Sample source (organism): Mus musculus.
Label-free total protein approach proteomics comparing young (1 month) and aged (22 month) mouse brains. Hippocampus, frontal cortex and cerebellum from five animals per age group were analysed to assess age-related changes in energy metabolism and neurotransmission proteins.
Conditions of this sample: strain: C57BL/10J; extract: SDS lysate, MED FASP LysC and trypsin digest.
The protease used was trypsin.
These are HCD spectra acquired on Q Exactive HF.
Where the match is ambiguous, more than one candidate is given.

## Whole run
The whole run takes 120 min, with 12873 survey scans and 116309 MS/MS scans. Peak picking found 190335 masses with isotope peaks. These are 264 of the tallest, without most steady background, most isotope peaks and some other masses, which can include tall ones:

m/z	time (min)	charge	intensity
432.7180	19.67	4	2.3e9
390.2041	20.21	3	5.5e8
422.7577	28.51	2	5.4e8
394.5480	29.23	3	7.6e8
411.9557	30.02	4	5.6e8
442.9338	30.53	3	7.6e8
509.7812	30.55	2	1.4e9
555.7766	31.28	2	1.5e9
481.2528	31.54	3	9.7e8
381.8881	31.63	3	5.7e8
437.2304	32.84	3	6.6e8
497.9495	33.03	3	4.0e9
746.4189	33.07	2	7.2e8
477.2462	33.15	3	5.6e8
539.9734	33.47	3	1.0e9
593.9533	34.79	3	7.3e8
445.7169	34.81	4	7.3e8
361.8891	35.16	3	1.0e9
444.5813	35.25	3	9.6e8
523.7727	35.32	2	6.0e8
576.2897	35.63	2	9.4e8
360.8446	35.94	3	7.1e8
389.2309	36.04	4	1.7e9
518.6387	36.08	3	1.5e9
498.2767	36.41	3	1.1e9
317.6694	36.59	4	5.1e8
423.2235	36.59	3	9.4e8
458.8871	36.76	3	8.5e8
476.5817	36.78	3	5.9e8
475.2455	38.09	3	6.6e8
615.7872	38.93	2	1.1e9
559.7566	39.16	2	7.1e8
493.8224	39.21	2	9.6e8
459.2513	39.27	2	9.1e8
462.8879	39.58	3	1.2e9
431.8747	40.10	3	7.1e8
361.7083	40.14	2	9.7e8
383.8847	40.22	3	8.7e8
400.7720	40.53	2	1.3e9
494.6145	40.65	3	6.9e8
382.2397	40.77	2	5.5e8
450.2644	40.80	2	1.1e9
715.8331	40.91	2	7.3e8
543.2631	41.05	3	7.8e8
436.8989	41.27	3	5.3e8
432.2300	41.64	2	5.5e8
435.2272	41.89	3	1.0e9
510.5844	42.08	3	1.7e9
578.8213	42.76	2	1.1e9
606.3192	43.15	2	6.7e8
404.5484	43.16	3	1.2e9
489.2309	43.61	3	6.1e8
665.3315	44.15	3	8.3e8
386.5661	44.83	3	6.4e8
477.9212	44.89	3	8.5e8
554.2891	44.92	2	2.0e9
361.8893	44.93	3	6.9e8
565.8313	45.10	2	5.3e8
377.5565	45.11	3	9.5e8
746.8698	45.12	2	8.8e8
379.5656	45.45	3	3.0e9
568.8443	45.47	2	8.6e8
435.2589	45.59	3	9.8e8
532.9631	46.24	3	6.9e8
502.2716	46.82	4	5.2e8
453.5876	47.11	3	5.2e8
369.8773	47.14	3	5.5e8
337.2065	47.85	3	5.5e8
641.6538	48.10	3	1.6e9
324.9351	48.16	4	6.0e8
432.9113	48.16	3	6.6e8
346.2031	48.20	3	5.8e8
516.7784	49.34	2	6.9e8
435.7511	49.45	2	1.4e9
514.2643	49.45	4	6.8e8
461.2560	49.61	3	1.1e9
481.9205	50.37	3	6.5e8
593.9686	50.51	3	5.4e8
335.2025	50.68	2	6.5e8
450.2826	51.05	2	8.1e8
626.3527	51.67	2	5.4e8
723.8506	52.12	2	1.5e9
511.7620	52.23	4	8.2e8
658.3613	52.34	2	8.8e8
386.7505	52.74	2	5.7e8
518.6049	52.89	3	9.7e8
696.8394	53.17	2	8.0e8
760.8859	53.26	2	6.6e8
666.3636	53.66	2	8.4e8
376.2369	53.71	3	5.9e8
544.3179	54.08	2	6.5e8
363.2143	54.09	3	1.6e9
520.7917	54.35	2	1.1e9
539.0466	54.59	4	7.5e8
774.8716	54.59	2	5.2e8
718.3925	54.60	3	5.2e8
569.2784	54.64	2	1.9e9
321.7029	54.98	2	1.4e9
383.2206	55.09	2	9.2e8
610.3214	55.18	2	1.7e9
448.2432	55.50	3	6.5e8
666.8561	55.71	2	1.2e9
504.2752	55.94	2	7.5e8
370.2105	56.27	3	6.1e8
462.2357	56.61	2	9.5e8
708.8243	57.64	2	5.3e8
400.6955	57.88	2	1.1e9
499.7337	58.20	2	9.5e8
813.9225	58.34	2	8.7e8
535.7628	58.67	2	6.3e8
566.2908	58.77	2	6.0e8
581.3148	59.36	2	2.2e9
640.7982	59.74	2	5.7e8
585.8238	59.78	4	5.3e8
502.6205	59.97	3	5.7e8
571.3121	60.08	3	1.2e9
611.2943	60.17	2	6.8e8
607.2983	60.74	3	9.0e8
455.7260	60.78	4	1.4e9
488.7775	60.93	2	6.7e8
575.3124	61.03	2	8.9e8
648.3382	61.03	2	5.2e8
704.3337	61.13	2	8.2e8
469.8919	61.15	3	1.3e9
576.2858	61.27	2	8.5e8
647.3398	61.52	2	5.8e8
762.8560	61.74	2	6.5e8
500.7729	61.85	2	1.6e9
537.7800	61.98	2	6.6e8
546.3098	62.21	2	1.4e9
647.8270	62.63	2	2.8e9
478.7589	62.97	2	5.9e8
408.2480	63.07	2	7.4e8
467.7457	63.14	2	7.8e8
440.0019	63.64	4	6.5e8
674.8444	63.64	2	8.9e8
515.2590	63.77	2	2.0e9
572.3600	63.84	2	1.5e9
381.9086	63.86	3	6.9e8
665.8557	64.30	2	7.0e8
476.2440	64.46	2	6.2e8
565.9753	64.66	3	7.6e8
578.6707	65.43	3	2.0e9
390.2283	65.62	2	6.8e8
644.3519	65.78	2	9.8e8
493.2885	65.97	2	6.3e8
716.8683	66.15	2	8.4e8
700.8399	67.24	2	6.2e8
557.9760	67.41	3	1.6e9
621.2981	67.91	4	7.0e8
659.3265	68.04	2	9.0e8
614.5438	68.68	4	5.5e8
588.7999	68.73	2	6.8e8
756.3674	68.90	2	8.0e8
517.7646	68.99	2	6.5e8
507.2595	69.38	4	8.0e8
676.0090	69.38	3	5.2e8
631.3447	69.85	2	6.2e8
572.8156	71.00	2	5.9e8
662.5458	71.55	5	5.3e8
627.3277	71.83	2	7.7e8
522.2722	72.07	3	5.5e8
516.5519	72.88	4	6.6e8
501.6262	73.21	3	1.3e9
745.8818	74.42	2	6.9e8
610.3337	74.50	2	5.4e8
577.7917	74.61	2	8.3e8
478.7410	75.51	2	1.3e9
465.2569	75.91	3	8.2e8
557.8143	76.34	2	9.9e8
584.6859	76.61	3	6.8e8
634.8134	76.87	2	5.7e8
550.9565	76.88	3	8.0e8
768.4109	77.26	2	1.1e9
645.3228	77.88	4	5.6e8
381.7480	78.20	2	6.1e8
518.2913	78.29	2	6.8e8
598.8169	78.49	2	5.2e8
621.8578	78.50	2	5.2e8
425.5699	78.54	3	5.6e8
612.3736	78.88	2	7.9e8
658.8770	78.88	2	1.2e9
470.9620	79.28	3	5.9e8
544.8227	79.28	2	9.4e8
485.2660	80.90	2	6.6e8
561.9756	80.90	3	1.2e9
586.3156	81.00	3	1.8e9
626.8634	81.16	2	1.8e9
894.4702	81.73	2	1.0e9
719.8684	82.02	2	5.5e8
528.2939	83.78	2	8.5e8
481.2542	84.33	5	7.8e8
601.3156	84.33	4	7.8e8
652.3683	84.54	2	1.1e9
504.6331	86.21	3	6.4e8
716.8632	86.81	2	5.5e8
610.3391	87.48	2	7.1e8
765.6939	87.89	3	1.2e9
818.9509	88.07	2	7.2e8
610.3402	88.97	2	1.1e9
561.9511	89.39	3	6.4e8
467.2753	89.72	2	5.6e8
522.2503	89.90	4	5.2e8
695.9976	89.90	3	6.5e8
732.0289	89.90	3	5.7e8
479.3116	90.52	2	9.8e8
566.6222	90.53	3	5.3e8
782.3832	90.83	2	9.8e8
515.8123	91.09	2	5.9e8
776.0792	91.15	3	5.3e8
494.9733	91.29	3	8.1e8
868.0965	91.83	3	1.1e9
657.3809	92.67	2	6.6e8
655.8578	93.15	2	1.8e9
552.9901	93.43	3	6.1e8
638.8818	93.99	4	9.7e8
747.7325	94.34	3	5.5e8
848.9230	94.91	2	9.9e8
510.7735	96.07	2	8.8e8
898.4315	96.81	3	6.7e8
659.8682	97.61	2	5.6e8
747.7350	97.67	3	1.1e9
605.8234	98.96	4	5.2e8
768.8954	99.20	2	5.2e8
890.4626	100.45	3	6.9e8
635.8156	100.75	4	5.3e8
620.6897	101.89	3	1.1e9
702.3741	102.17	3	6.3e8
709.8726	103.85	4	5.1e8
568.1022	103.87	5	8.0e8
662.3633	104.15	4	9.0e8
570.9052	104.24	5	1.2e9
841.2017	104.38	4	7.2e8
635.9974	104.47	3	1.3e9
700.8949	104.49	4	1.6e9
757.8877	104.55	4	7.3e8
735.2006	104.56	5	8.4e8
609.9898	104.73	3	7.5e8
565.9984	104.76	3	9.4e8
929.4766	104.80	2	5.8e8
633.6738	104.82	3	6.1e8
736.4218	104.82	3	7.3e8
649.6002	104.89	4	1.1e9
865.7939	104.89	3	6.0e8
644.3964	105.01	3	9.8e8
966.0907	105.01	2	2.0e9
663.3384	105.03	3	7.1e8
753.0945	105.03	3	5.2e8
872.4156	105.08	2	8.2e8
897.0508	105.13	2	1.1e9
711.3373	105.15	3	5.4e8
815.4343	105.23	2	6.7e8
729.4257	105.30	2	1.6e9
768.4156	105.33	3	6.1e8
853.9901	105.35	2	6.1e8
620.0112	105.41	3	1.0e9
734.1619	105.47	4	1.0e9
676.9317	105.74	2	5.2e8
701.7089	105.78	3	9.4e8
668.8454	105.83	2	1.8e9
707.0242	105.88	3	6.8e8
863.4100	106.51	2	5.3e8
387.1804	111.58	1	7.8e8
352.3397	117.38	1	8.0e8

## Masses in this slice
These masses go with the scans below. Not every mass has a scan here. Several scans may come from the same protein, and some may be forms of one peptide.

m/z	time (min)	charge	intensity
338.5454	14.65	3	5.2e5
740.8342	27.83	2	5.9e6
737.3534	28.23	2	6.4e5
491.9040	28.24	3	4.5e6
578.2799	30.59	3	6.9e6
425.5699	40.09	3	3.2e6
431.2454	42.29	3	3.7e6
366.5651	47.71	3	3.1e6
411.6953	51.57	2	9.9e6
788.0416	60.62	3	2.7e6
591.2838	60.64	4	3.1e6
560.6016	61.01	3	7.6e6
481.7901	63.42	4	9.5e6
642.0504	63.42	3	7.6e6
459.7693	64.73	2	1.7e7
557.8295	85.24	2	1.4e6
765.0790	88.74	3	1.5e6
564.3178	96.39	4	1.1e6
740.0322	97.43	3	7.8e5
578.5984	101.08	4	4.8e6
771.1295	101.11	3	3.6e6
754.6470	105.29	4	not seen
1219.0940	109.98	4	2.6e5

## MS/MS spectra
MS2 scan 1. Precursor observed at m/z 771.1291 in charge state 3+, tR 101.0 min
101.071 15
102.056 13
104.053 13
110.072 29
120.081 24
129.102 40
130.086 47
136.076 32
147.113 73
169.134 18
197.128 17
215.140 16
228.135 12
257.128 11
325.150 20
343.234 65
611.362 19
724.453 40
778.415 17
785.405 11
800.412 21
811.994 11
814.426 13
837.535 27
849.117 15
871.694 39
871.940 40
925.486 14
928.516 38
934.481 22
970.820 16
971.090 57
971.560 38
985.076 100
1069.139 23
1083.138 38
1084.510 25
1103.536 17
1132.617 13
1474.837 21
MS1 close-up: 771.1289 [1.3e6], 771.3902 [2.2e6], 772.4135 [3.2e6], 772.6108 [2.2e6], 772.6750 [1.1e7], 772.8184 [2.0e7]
Match: NRVLQIIPYEFNRVIIPVK, probability 0.90
Peak labels: {"147.113": "y1", "343.234": "y3", "1474.837": "y12", "611.362": "b5", "724.453": "b6", "837.535": "b7", "928.516": "b15^2+", "985.076": "b16^2+", "1083.138": "b18^2+", "129.102": "y1-H2O", "130.086": "y1-NH3", "169.134": "int(PV-CO)", "197.128": "int(PV)", "101.071": "immonium Q", "102.056": "immonium E", "120.081": "immonium F", "136.076": "immonium Y"}

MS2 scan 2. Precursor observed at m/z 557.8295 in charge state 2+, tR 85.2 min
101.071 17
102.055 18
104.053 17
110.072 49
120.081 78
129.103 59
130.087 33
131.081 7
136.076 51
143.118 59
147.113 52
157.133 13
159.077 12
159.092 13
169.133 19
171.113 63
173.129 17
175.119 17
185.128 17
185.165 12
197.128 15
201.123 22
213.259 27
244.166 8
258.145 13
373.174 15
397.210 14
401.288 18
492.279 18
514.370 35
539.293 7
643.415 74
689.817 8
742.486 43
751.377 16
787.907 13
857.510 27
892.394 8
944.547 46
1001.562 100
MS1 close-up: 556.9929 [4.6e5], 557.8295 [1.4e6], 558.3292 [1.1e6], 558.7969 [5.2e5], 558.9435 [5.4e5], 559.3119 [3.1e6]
Match: LGSDVELLLR, probability 0.99
Peak labels: {"175.119": "y1", "401.288": "y3", "514.370": "y4", "643.415": "y5", "742.486": "y6", "857.510": "y7", "944.547": "y8", "1001.562": "y9", "171.113": "b2", "258.145": "b3", "373.174": "b4", "492.279": "y9-H2O^2+", "143.118": "a2", "102.055": "immonium E"}

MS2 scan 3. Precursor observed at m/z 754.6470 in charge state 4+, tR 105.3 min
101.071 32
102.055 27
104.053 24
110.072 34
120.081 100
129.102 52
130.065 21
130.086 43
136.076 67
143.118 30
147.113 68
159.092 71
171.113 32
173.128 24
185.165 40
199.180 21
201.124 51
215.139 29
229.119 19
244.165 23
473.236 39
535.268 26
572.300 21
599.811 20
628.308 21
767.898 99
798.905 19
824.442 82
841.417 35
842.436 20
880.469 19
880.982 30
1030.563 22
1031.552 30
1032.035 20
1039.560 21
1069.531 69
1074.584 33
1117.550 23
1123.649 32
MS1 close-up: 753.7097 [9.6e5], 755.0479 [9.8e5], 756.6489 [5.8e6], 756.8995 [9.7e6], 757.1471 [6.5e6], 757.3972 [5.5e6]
Match: IQDRQEAIDWLLGLAVRLEYGDNAEK, probability 0.90
Peak labels: {"147.113": "y1", "767.898": "y14^2+", "824.442": "y15^2+", "880.982": "y16^2+", "841.417": "b7", "1069.531": "b9", "535.268": "b9^2+", "628.308": "b10^2+", "129.102": "y1-H2O", "130.086": "y1-NH3", "143.118": "int(LG-CO)", "171.113": "int(LG)", "201.124": "int(ID-CO)", "229.119": "int(ID)", "101.071": "immonium Q", "102.055": "immonium E", "136.076": "immonium Y", "159.092": "immonium W"}

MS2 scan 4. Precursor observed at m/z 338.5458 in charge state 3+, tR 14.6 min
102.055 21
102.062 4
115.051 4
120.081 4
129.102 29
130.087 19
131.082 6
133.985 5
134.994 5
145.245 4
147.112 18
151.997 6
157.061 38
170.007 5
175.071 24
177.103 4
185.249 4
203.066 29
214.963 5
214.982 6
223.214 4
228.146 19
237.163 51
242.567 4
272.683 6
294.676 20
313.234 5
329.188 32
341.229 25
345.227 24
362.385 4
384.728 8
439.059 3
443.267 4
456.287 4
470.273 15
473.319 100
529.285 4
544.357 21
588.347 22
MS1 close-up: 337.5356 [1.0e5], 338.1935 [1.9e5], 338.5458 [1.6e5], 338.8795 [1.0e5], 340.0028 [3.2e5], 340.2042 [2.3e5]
Match: RALEAARVK, probability 0.90
Peak labels: {"147.112": "y1", "473.319": "y4", "237.163": "y4^2+", "544.357": "y5", "272.683": "y5^2+", "228.146": "b2", "341.229": "b3", "470.273": "b4", "384.728": "b7^2+", "129.102": "y1-H2O", "130.087": "y1-NH3", "313.234": "a3", "102.055": "immonium E"}

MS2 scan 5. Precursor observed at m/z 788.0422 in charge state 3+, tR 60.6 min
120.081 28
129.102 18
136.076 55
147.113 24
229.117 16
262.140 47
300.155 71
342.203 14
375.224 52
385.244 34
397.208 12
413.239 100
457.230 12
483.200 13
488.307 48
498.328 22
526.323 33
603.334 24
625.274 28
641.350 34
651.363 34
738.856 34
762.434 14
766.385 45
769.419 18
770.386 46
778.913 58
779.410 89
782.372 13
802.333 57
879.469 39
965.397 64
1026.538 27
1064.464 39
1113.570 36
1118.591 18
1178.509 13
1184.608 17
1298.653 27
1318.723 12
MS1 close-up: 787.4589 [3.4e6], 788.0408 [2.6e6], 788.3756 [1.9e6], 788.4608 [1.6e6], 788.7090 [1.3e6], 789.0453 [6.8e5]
Match: RGEENTDYVNASFIDGYRQK, probability 0.99
Peak labels: {"147.113": "y1", "651.363": "y5", "766.385": "y6", "879.469": "y7", "1026.538": "y8", "1113.570": "y9", "1184.608": "y10", "1298.653": "y11", "802.333": "b7", "965.397": "b8", "483.200": "b8^2+", "1064.464": "b9", "1178.509": "b10", "625.274": "b11^2+", "129.102": "y1-H2O", "782.372": "precursor-NH3^3+", "229.117": "int(ID)", "120.081": "immonium F", "136.076": "immonium Y"}

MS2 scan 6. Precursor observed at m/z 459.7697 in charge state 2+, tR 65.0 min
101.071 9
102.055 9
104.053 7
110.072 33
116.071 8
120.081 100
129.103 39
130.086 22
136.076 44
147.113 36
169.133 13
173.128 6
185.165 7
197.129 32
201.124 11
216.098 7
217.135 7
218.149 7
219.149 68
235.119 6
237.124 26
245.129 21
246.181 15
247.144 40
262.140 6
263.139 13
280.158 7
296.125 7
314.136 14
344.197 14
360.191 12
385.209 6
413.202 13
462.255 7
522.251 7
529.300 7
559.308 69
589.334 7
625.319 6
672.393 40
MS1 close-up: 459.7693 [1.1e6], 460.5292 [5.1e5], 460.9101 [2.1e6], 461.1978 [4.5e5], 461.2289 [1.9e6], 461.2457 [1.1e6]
Match: FVIPSEVK, probability 0.99
Peak labels: {"147.113": "y1", "246.181": "y2", "462.255": "y4", "559.308": "y5", "280.158": "y5^2+", "672.393": "y6", "247.144": "b2", "129.103": "y1-H2O", "130.086": "y1-NH3", "219.149": "a2", "296.125": "int(PSE-H2O)", "314.136": "int(PSE)", "413.202": "int(PSEV)", "102.055": "immonium E", "120.081": "immonium F"}

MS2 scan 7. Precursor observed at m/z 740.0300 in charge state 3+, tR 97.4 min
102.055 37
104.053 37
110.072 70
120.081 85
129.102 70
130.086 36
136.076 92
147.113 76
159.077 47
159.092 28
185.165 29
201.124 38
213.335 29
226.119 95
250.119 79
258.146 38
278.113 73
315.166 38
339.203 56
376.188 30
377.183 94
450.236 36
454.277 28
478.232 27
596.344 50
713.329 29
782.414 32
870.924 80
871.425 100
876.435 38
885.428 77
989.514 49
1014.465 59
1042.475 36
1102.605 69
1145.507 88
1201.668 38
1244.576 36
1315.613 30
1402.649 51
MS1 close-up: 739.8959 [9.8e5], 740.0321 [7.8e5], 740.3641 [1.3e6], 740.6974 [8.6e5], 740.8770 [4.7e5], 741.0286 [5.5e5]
Match: TGVGYPQLSAVMECADAAHGLK, probability 0.99
Peak labels: {"147.113": "y1", "454.277": "y4", "782.414": "y8", "885.428": "y9", "1014.465": "y10", "1145.507": "y11", "1244.576": "y12", "1315.613": "y13", "1402.649": "y14", "870.924": "y17^2+", "159.077": "b2", "258.146": "b3", "315.166": "b4", "478.232": "b5", "129.102": "y1-H2O", "130.086": "y1-NH3", "450.236": "a5", "201.124": "int(LS)", "226.119": "int(PQ)", "339.203": "int(PQL)", "377.183": "int(GVGY)", "596.344": "int(PQLSAV)", "102.055": "immonium E", "104.053": "immonium M", "110.072": "immonium H", "136.076": "immonium Y", "871.425": "y17^2+ 13C"}

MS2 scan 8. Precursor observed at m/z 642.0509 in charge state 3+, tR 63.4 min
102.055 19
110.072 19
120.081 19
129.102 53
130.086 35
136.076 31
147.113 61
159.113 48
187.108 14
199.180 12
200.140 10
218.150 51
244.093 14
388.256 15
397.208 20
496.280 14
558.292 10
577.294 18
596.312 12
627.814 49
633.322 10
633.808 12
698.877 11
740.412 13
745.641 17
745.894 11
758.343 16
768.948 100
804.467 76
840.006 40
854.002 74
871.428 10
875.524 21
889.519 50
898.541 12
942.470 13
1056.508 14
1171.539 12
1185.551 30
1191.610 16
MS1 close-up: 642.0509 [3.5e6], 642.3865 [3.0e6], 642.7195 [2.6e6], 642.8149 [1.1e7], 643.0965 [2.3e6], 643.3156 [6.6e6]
Match: AIRILVQERLTQDAVAK, probability 0.90
Peak labels: {"147.113": "y1", "218.150": "y2", "159.113": "y3^2+", "388.256": "y4", "768.948": "b13^2+", "804.467": "b14^2+", "854.002": "b15^2+", "889.519": "b16^2+", "129.102": "y1-H2O", "130.086": "y1-NH3", "200.140": "y2-H2O", "244.093": "int(QD)", "102.055": "immonium E"}

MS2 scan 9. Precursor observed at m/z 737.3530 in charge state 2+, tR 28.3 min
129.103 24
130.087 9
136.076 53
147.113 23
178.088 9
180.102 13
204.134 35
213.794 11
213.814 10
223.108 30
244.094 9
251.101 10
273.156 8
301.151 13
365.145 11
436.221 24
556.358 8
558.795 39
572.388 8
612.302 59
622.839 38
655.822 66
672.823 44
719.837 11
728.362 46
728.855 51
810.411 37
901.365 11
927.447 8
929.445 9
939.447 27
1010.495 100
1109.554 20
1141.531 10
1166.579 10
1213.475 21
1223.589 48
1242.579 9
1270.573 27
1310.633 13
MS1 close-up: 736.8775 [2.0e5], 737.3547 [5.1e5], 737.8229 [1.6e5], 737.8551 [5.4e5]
Match: YSGGVAEYRASEGK, probability 0.99
Peak labels: {"147.113": "y1", "204.134": "y2", "810.411": "y7", "939.447": "y8", "1010.495": "y9", "1109.554": "y10", "1166.579": "y11", "1223.589": "y12", "612.302": "y12^2+", "1310.633": "y13", "655.822": "y13^2+", "251.101": "b2", "365.145": "b4", "1141.531": "b11", "1270.573": "b12", "129.103": "y1-H2O", "130.087": "y1-NH3", "223.108": "a2", "1242.579": "a12", "301.151": "int(SGGV)", "136.076": "immonium Y"}

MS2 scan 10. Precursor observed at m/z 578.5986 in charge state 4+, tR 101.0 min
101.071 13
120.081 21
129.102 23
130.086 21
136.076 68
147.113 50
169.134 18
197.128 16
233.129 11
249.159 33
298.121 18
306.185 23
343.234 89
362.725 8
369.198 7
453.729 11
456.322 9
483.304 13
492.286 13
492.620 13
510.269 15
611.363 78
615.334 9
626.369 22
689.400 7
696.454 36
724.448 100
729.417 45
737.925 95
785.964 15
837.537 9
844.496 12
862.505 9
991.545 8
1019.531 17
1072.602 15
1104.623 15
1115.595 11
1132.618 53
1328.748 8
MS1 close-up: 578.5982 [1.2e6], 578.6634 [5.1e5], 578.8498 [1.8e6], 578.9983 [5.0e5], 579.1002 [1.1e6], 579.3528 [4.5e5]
Same neutral mass as scan 1, at another charge and at about the same time. Recurring here: that scan's b5, b6, b7, y1 and y3.
Match: NRVLQIIPYEFNRVIIPVK, probability 0.90
Peak labels: {"147.113": "y1", "343.234": "y3", "456.322": "y4", "689.400": "y11^2+", "737.925": "y12^2+", "492.286": "y12^3+", "483.304": "b4", "611.363": "b5", "306.185": "b5^2+", "724.448": "b6", "362.725": "b6^2+", "837.537": "b7", "129.102": "y1-H2O", "130.086": "y1-NH3", "729.417": "y12-NH3^2+", "696.454": "a6", "169.134": "int(PV-CO)", "197.128": "int(PV)", "101.071": "immonium Q", "120.081": "immonium F", "136.076": "immonium Y", "492.620": "y12^3+ 13C"}

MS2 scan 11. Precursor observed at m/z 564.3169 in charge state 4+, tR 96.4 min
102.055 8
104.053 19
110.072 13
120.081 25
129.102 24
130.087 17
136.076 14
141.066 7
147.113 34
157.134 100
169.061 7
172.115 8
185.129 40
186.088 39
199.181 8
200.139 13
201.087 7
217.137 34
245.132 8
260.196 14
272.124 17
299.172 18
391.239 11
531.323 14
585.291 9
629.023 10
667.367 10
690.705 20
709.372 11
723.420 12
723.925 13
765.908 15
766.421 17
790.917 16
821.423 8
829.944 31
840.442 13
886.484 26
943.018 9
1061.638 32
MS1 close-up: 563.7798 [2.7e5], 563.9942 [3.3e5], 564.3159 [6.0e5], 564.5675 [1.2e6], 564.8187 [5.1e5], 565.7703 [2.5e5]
Match: ALANLLQIQRHDDYLVMLK, probability 0.99
Peak labels: {"147.113": "y1", "260.196": "y2", "391.239": "y3", "709.372": "y11^2+", "765.908": "y12^2+", "829.944": "y13^2+", "886.484": "y14^2+", "943.018": "y15^2+", "629.023": "y15^3+", "690.705": "y17^3+", "185.129": "b2", "129.102": "y1-H2O", "130.087": "y1-NH3", "821.423": "y13-NH3^2+", "157.134": "a2", "186.088": "int(AN)", "217.137": "int(ML-CO)", "245.132": "int(ML)", "299.172": "int(LAN)", "104.053": "immonium M", "110.072": "immonium H", "136.076": "immonium Y"}

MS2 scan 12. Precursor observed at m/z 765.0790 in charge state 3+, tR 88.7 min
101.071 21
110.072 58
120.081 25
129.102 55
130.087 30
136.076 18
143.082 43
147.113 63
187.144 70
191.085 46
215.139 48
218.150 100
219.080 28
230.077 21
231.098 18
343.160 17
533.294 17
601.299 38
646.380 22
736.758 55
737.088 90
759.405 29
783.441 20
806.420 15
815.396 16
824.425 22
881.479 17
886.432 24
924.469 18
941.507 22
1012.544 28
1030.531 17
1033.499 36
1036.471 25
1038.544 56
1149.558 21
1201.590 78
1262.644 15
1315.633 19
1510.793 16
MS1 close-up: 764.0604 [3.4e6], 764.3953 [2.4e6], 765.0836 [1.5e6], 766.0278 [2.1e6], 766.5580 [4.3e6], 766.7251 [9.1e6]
Match: NDLLTRLDALGAEQHLTVDAK, probability 0.90
Peak labels: {"147.113": "y1", "218.150": "y2", "533.294": "y5", "646.380": "y6", "783.441": "y7", "230.077": "b2", "343.160": "b3", "941.507": "b8", "1012.544": "b9", "1510.793": "b14", "824.425": "b15^2+", "1038.544": "b19^2+", "129.102": "y1-H2O", "130.087": "y1-NH3", "924.469": "b8-NH3", "759.405": "precursor-NH3^3+", "101.071": "immonium Q", "110.072": "immonium H"}

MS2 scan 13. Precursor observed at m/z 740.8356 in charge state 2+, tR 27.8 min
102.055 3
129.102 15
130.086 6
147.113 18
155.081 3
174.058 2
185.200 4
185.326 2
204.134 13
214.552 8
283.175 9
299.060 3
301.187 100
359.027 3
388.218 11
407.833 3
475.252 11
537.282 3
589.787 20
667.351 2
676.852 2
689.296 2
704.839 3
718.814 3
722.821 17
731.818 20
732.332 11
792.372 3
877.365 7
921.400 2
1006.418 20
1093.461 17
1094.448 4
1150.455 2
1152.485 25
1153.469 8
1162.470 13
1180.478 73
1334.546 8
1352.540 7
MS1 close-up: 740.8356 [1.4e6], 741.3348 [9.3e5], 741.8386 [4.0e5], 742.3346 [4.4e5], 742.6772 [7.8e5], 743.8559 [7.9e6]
Match: (+42.01)-METRESTESSPGK, probability 0.99
Peak labels: {"147.113": "y1", "204.134": "y2", "301.187": "y3", "388.218": "y4", "475.252": "y5", "792.372": "y8", "589.787": "y11^2+", "174.058": "b1", "689.296": "b5", "877.365": "b7", "1006.418": "b8", "1093.461": "b9", "1180.478": "b10", "1334.546": "b12", "129.102": "y1-H2O", "130.086": "y1-NH3", "283.175": "y3-H2O", "1162.470": "b10-H2O", "1152.485": "a10", "731.818": "precursor-H2O^2+", "155.081": "int(PG)", "102.055": "immonium E"}

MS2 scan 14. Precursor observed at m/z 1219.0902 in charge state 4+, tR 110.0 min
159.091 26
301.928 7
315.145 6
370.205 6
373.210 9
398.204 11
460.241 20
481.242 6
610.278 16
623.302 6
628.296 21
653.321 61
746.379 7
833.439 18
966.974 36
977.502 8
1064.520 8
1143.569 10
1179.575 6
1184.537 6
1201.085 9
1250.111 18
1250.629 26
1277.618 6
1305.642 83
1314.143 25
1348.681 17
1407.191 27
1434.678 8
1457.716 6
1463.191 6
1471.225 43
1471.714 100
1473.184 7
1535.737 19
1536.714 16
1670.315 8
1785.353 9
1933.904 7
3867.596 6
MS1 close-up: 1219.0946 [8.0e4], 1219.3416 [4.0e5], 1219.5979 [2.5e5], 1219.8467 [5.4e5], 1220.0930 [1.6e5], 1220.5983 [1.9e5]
Match: no reliable match

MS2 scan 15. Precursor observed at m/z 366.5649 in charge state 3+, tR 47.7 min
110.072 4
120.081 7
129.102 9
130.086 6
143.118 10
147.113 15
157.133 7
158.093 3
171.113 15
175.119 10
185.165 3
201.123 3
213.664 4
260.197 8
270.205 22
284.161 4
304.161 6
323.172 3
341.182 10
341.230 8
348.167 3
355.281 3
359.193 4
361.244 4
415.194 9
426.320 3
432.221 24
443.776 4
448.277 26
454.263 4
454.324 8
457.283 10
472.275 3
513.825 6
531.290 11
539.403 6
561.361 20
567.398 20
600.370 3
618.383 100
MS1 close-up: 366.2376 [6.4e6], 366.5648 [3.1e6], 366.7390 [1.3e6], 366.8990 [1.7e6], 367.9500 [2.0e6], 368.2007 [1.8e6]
Match: AIRILVQER, probability 0.99
Peak labels: {"175.119": "y1", "304.161": "y2", "432.221": "y3", "531.290": "y4", "457.283": "y7^2+", "513.825": "y8^2+", "341.230": "b3", "567.398": "b5", "158.093": "y1-NH3", "415.194": "y3-NH3", "448.277": "y7-H2O^2+", "157.133": "a2", "539.403": "a5"}
Probable co-eluting peptide: LGISTIK (2+), giving y1 147.113, b2 171.113, y2 260.197, y3 361.244, b5 472.275, y5 561.361, y6 618.383

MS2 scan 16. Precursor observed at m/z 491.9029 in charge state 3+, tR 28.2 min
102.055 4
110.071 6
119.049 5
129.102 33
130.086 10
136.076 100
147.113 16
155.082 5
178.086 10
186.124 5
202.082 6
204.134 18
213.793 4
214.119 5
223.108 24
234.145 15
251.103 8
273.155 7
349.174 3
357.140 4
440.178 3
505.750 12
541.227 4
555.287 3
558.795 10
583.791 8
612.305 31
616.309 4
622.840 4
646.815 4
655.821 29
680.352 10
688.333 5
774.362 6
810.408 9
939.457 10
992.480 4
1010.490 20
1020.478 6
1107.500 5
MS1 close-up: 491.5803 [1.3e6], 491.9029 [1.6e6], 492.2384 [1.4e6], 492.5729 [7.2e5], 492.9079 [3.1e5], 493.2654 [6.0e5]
Same neutral mass as scan 9, in a different charge state and at about the same time. Shared peaks include scan 9's b2, y1, y2, y7, y8, y9, y12^2+ and y13^2+.
Match: YSGGVAEYRASEGK, probability 0.99
Peak labels: {"147.113": "y1", "204.134": "y2", "810.408": "y7", "939.457": "y8", "1010.490": "y9", "505.750": "y9^2+", "555.287": "y10^2+", "583.791": "y11^2+", "612.305": "y12^2+", "655.821": "y13^2+", "251.103": "b2", "129.102": "y1-H2O", "130.086": "y1-NH3", "186.124": "y2-H2O", "992.480": "y9-H2O", "646.815": "y13-H2O^2+", "223.108": "a2", "202.082": "int(SGG)", "214.119": "int(GGV)", "102.055": "immonium E", "136.076": "immonium Y"}

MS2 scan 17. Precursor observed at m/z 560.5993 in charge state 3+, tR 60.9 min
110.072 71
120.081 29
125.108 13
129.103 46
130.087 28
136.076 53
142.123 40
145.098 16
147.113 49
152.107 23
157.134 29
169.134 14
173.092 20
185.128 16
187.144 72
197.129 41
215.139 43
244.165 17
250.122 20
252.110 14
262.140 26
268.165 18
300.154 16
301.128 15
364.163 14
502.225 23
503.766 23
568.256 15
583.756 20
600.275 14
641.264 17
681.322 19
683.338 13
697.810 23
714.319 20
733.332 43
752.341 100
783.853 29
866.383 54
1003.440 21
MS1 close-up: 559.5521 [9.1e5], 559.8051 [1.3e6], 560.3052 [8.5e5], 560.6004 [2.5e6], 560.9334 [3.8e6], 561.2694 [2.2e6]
Match: LTALDYHNPSGFNCK, probability 0.99
Peak labels: {"147.113": "y1", "250.122": "y2", "364.163": "y3", "568.256": "y5", "752.341": "y7", "866.383": "y8", "1003.440": "y9", "502.225": "y9^2+", "583.756": "y10^2+", "641.264": "y11^2+", "697.810": "y12^2+", "733.332": "y13^2+", "783.853": "y14^2+", "215.139": "b2", "129.103": "y1-H2O", "130.087": "y1-NH3", "197.129": "b2-H2O", "268.165": "b3-H2O", "187.144": "a2", "145.098": "int(TA-CO)", "157.134": "int(AL-CO)", "173.092": "int(TA)", "185.128": "int(AL)", "252.110": "int(HN)", "300.154": "int(ALD)", "301.128": "int(YH)", "110.072": "immonium H", "120.081": "immonium F", "136.076": "immonium Y"}

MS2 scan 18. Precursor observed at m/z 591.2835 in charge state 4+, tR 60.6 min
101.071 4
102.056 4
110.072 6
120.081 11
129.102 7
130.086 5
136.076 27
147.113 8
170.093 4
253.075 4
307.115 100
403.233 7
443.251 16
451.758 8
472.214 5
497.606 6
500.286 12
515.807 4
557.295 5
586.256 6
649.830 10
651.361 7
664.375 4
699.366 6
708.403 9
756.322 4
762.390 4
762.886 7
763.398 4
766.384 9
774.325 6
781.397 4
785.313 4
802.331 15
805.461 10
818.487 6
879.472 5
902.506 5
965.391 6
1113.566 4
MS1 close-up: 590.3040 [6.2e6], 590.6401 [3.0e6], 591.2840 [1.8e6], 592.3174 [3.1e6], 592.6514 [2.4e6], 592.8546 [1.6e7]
The same neutral mass as scan 5, in a different charge state and at about the same time. Shared peaks include scan 5's b7, b8, y1, y5, y6, y7 and y9.
Match: RGEENTDYVNASFIDGYRQK, probability 0.99
Peak labels: {"147.113": "y1", "651.361": "y5", "766.384": "y6", "879.472": "y7", "1113.566": "y9", "557.295": "y9^2+", "649.830": "y11^2+", "699.366": "y12^2+", "472.214": "b4", "586.256": "b5", "802.331": "b7", "965.391": "b8", "129.102": "y1-H2O", "130.086": "y1-NH3", "785.313": "b7-NH3", "101.071": "immonium Q", "102.056": "immonium E", "120.081": "immonium F", "136.076": "immonium Y"}

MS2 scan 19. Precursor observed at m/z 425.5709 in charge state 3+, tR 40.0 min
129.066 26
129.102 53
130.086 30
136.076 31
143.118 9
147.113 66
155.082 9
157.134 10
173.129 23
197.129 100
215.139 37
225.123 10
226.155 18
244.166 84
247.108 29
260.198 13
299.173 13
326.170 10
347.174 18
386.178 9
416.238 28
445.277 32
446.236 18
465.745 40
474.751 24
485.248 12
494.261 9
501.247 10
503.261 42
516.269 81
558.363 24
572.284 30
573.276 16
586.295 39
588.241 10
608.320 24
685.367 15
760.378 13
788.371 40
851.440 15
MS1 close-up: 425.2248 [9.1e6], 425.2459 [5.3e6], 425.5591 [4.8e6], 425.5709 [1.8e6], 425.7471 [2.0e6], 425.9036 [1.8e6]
Match: VGIGPGSVCTTRK, probability 0.90
Peak labels: {"147.113": "y1", "608.320": "y5", "851.440": "y8", "474.751": "y9^2+", "503.261": "y10^2+", "130.086": "y1-NH3", "465.745": "y9-H2O^2+", "494.261": "y10-H2O^2+", "129.102": "a2"}

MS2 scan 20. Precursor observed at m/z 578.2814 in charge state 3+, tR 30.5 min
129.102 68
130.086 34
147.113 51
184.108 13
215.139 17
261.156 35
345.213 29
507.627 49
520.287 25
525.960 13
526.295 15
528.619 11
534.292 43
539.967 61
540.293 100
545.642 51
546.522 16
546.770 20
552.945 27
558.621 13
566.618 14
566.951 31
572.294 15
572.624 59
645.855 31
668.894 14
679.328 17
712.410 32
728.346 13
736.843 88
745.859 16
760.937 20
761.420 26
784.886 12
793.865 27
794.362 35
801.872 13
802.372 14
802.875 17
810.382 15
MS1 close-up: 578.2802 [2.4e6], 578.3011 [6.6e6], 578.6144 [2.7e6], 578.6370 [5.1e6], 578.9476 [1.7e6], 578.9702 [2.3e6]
Match: LEEEINRRMADDNK, probability 0.90
Peak labels: {"147.113": "y1", "261.156": "y2", "745.859": "y12^2+", "810.382": "y13^2+", "728.346": "b6", "679.328": "b11^2+", "736.843": "b12^2+", "793.865": "b13^2+", "129.102": "y1-H2O", "130.086": "y1-NH3", "215.139": "a2", "794.362": "b13^2+ 13C"}

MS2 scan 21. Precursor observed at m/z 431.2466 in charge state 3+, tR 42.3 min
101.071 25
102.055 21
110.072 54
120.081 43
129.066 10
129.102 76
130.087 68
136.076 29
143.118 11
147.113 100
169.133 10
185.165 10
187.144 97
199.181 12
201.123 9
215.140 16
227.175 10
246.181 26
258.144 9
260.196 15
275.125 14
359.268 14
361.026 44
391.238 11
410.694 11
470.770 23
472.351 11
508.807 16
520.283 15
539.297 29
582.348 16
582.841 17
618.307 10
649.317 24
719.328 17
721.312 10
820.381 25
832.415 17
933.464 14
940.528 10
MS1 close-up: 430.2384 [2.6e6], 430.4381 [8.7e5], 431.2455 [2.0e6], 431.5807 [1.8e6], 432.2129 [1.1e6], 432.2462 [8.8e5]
Match: TLHHECVILVK, probability 0.99
Peak labels: {"147.113": "y1", "246.181": "y2", "359.268": "y3", "472.351": "y4", "940.528": "y8", "470.770": "y8^2+", "539.297": "y9^2+", "215.140": "b2", "618.307": "b5", "721.312": "b6", "820.381": "b7", "410.694": "b7^2+", "933.464": "b8", "129.102": "y1-H2O", "130.087": "y1-NH3", "187.144": "a2", "199.181": "int(IL-CO)", "227.175": "int(IL)", "275.125": "int(HH)", "102.055": "immonium E", "110.072": "immonium H"}

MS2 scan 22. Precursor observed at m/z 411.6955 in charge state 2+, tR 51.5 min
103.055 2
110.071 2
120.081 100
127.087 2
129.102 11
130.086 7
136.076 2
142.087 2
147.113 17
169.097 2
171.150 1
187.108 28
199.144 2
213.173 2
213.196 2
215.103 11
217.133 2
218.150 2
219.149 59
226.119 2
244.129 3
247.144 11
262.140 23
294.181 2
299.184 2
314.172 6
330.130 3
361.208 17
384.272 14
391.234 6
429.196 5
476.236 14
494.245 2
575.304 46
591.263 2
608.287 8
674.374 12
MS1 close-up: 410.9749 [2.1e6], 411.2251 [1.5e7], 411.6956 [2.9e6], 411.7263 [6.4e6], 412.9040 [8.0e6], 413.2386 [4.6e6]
Match: DVNCPFK, probability 0.99
Peak labels: {"147.113": "y1", "294.181": "y2", "391.234": "y3", "494.245": "y4", "608.287": "y5", "215.103": "b2", "129.102": "y1-H2O", "130.086": "y1-NH3", "476.236": "y4-H2O", "591.263": "y5-NH3", "187.108": "a2", "120.081": "immonium F"}

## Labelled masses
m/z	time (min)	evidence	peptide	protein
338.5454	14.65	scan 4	RALEAARVK	Lyrm7
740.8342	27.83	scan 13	(+42.01)-METRESTESSPGK	Nudt5
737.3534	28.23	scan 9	YSGGVAEYRASEGK	Gmpr2
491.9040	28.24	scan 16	YSGGVAEYRASEGK	Gmpr2
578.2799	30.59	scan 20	LEEEINRRMADDNK	Ptpra
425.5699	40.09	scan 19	VGIGPGSVCTTRK	Gmpr2
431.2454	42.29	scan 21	TLHHECVILVK	Nudt5
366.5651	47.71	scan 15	AIRILVQER	RTRAF
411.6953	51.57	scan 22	DVNCPFK	RTRAF
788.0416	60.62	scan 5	RGEENTDYVNASFIDGYRQK	Ptpra
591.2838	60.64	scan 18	RGEENTDYVNASFIDGYRQK	Ptpra
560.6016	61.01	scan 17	LTALDYHNPSGFNCK	RTRAF
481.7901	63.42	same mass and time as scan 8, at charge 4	AIRILVQERLTQDAVAK	RTRAF
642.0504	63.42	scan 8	AIRILVQERLTQDAVAK	RTRAF
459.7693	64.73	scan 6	FVIPSEVK	Bltp3b
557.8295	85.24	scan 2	LGSDVELLLR	Lyrm7
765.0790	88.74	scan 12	NDLLTRLDALGAEQHLTVDAK	Nudt5
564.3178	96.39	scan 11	ALANLLQIQRHDDYLVMLK	RTRAF
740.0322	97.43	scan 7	TGVGYPQLSAVMECADAAHGLK	Gmpr2
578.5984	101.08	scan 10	NRVLQIIPYEFNRVIIPVK	Ptpra
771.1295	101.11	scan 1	NRVLQIIPYEFNRVIIPVK	Ptpra
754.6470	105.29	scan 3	IQDRQEAIDWLLGLAVRLEYGDNAEK	RTRAF
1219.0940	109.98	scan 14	unassigned	-

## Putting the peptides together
- Scans 1, 5, 10, 18 and 20: 3 peptides of Receptor-type tyrosine-protein phosphatase alpha (Ptpra, P18052). These scans cover residues 217-230 and 589-627 of its 829 residues.
- Scans 2 and 4: 2 peptides of Complex III assembly factor LYRM7 (Lyrm7, Q9DA03). These scans cover residues 27-35 and 58-67 of its 104 residues.
- Scans 3, 8, 11, 15, 17 and 22: 6 peptides of RNA transcription, translation and transport factor protein (RTRAF, Q9CQE8). These scans cover residues 6-20, 66-98 and 136-171 of its 244 residues.
- Scans 7, 9, 16 and 19: 3 peptides of GMP reductase 2 (Gmpr2, Q99L27). These scans cover residues 178-190, 192-213 and 278-291 of its 348 residues.
- Scans 12, 13 and 21: 3 peptides of ADP-sugar pyrophosphatase (Nudt5, Q9JKX6). These scans cover residues 1-13, 70-80 and 175-195 of its 218 residues.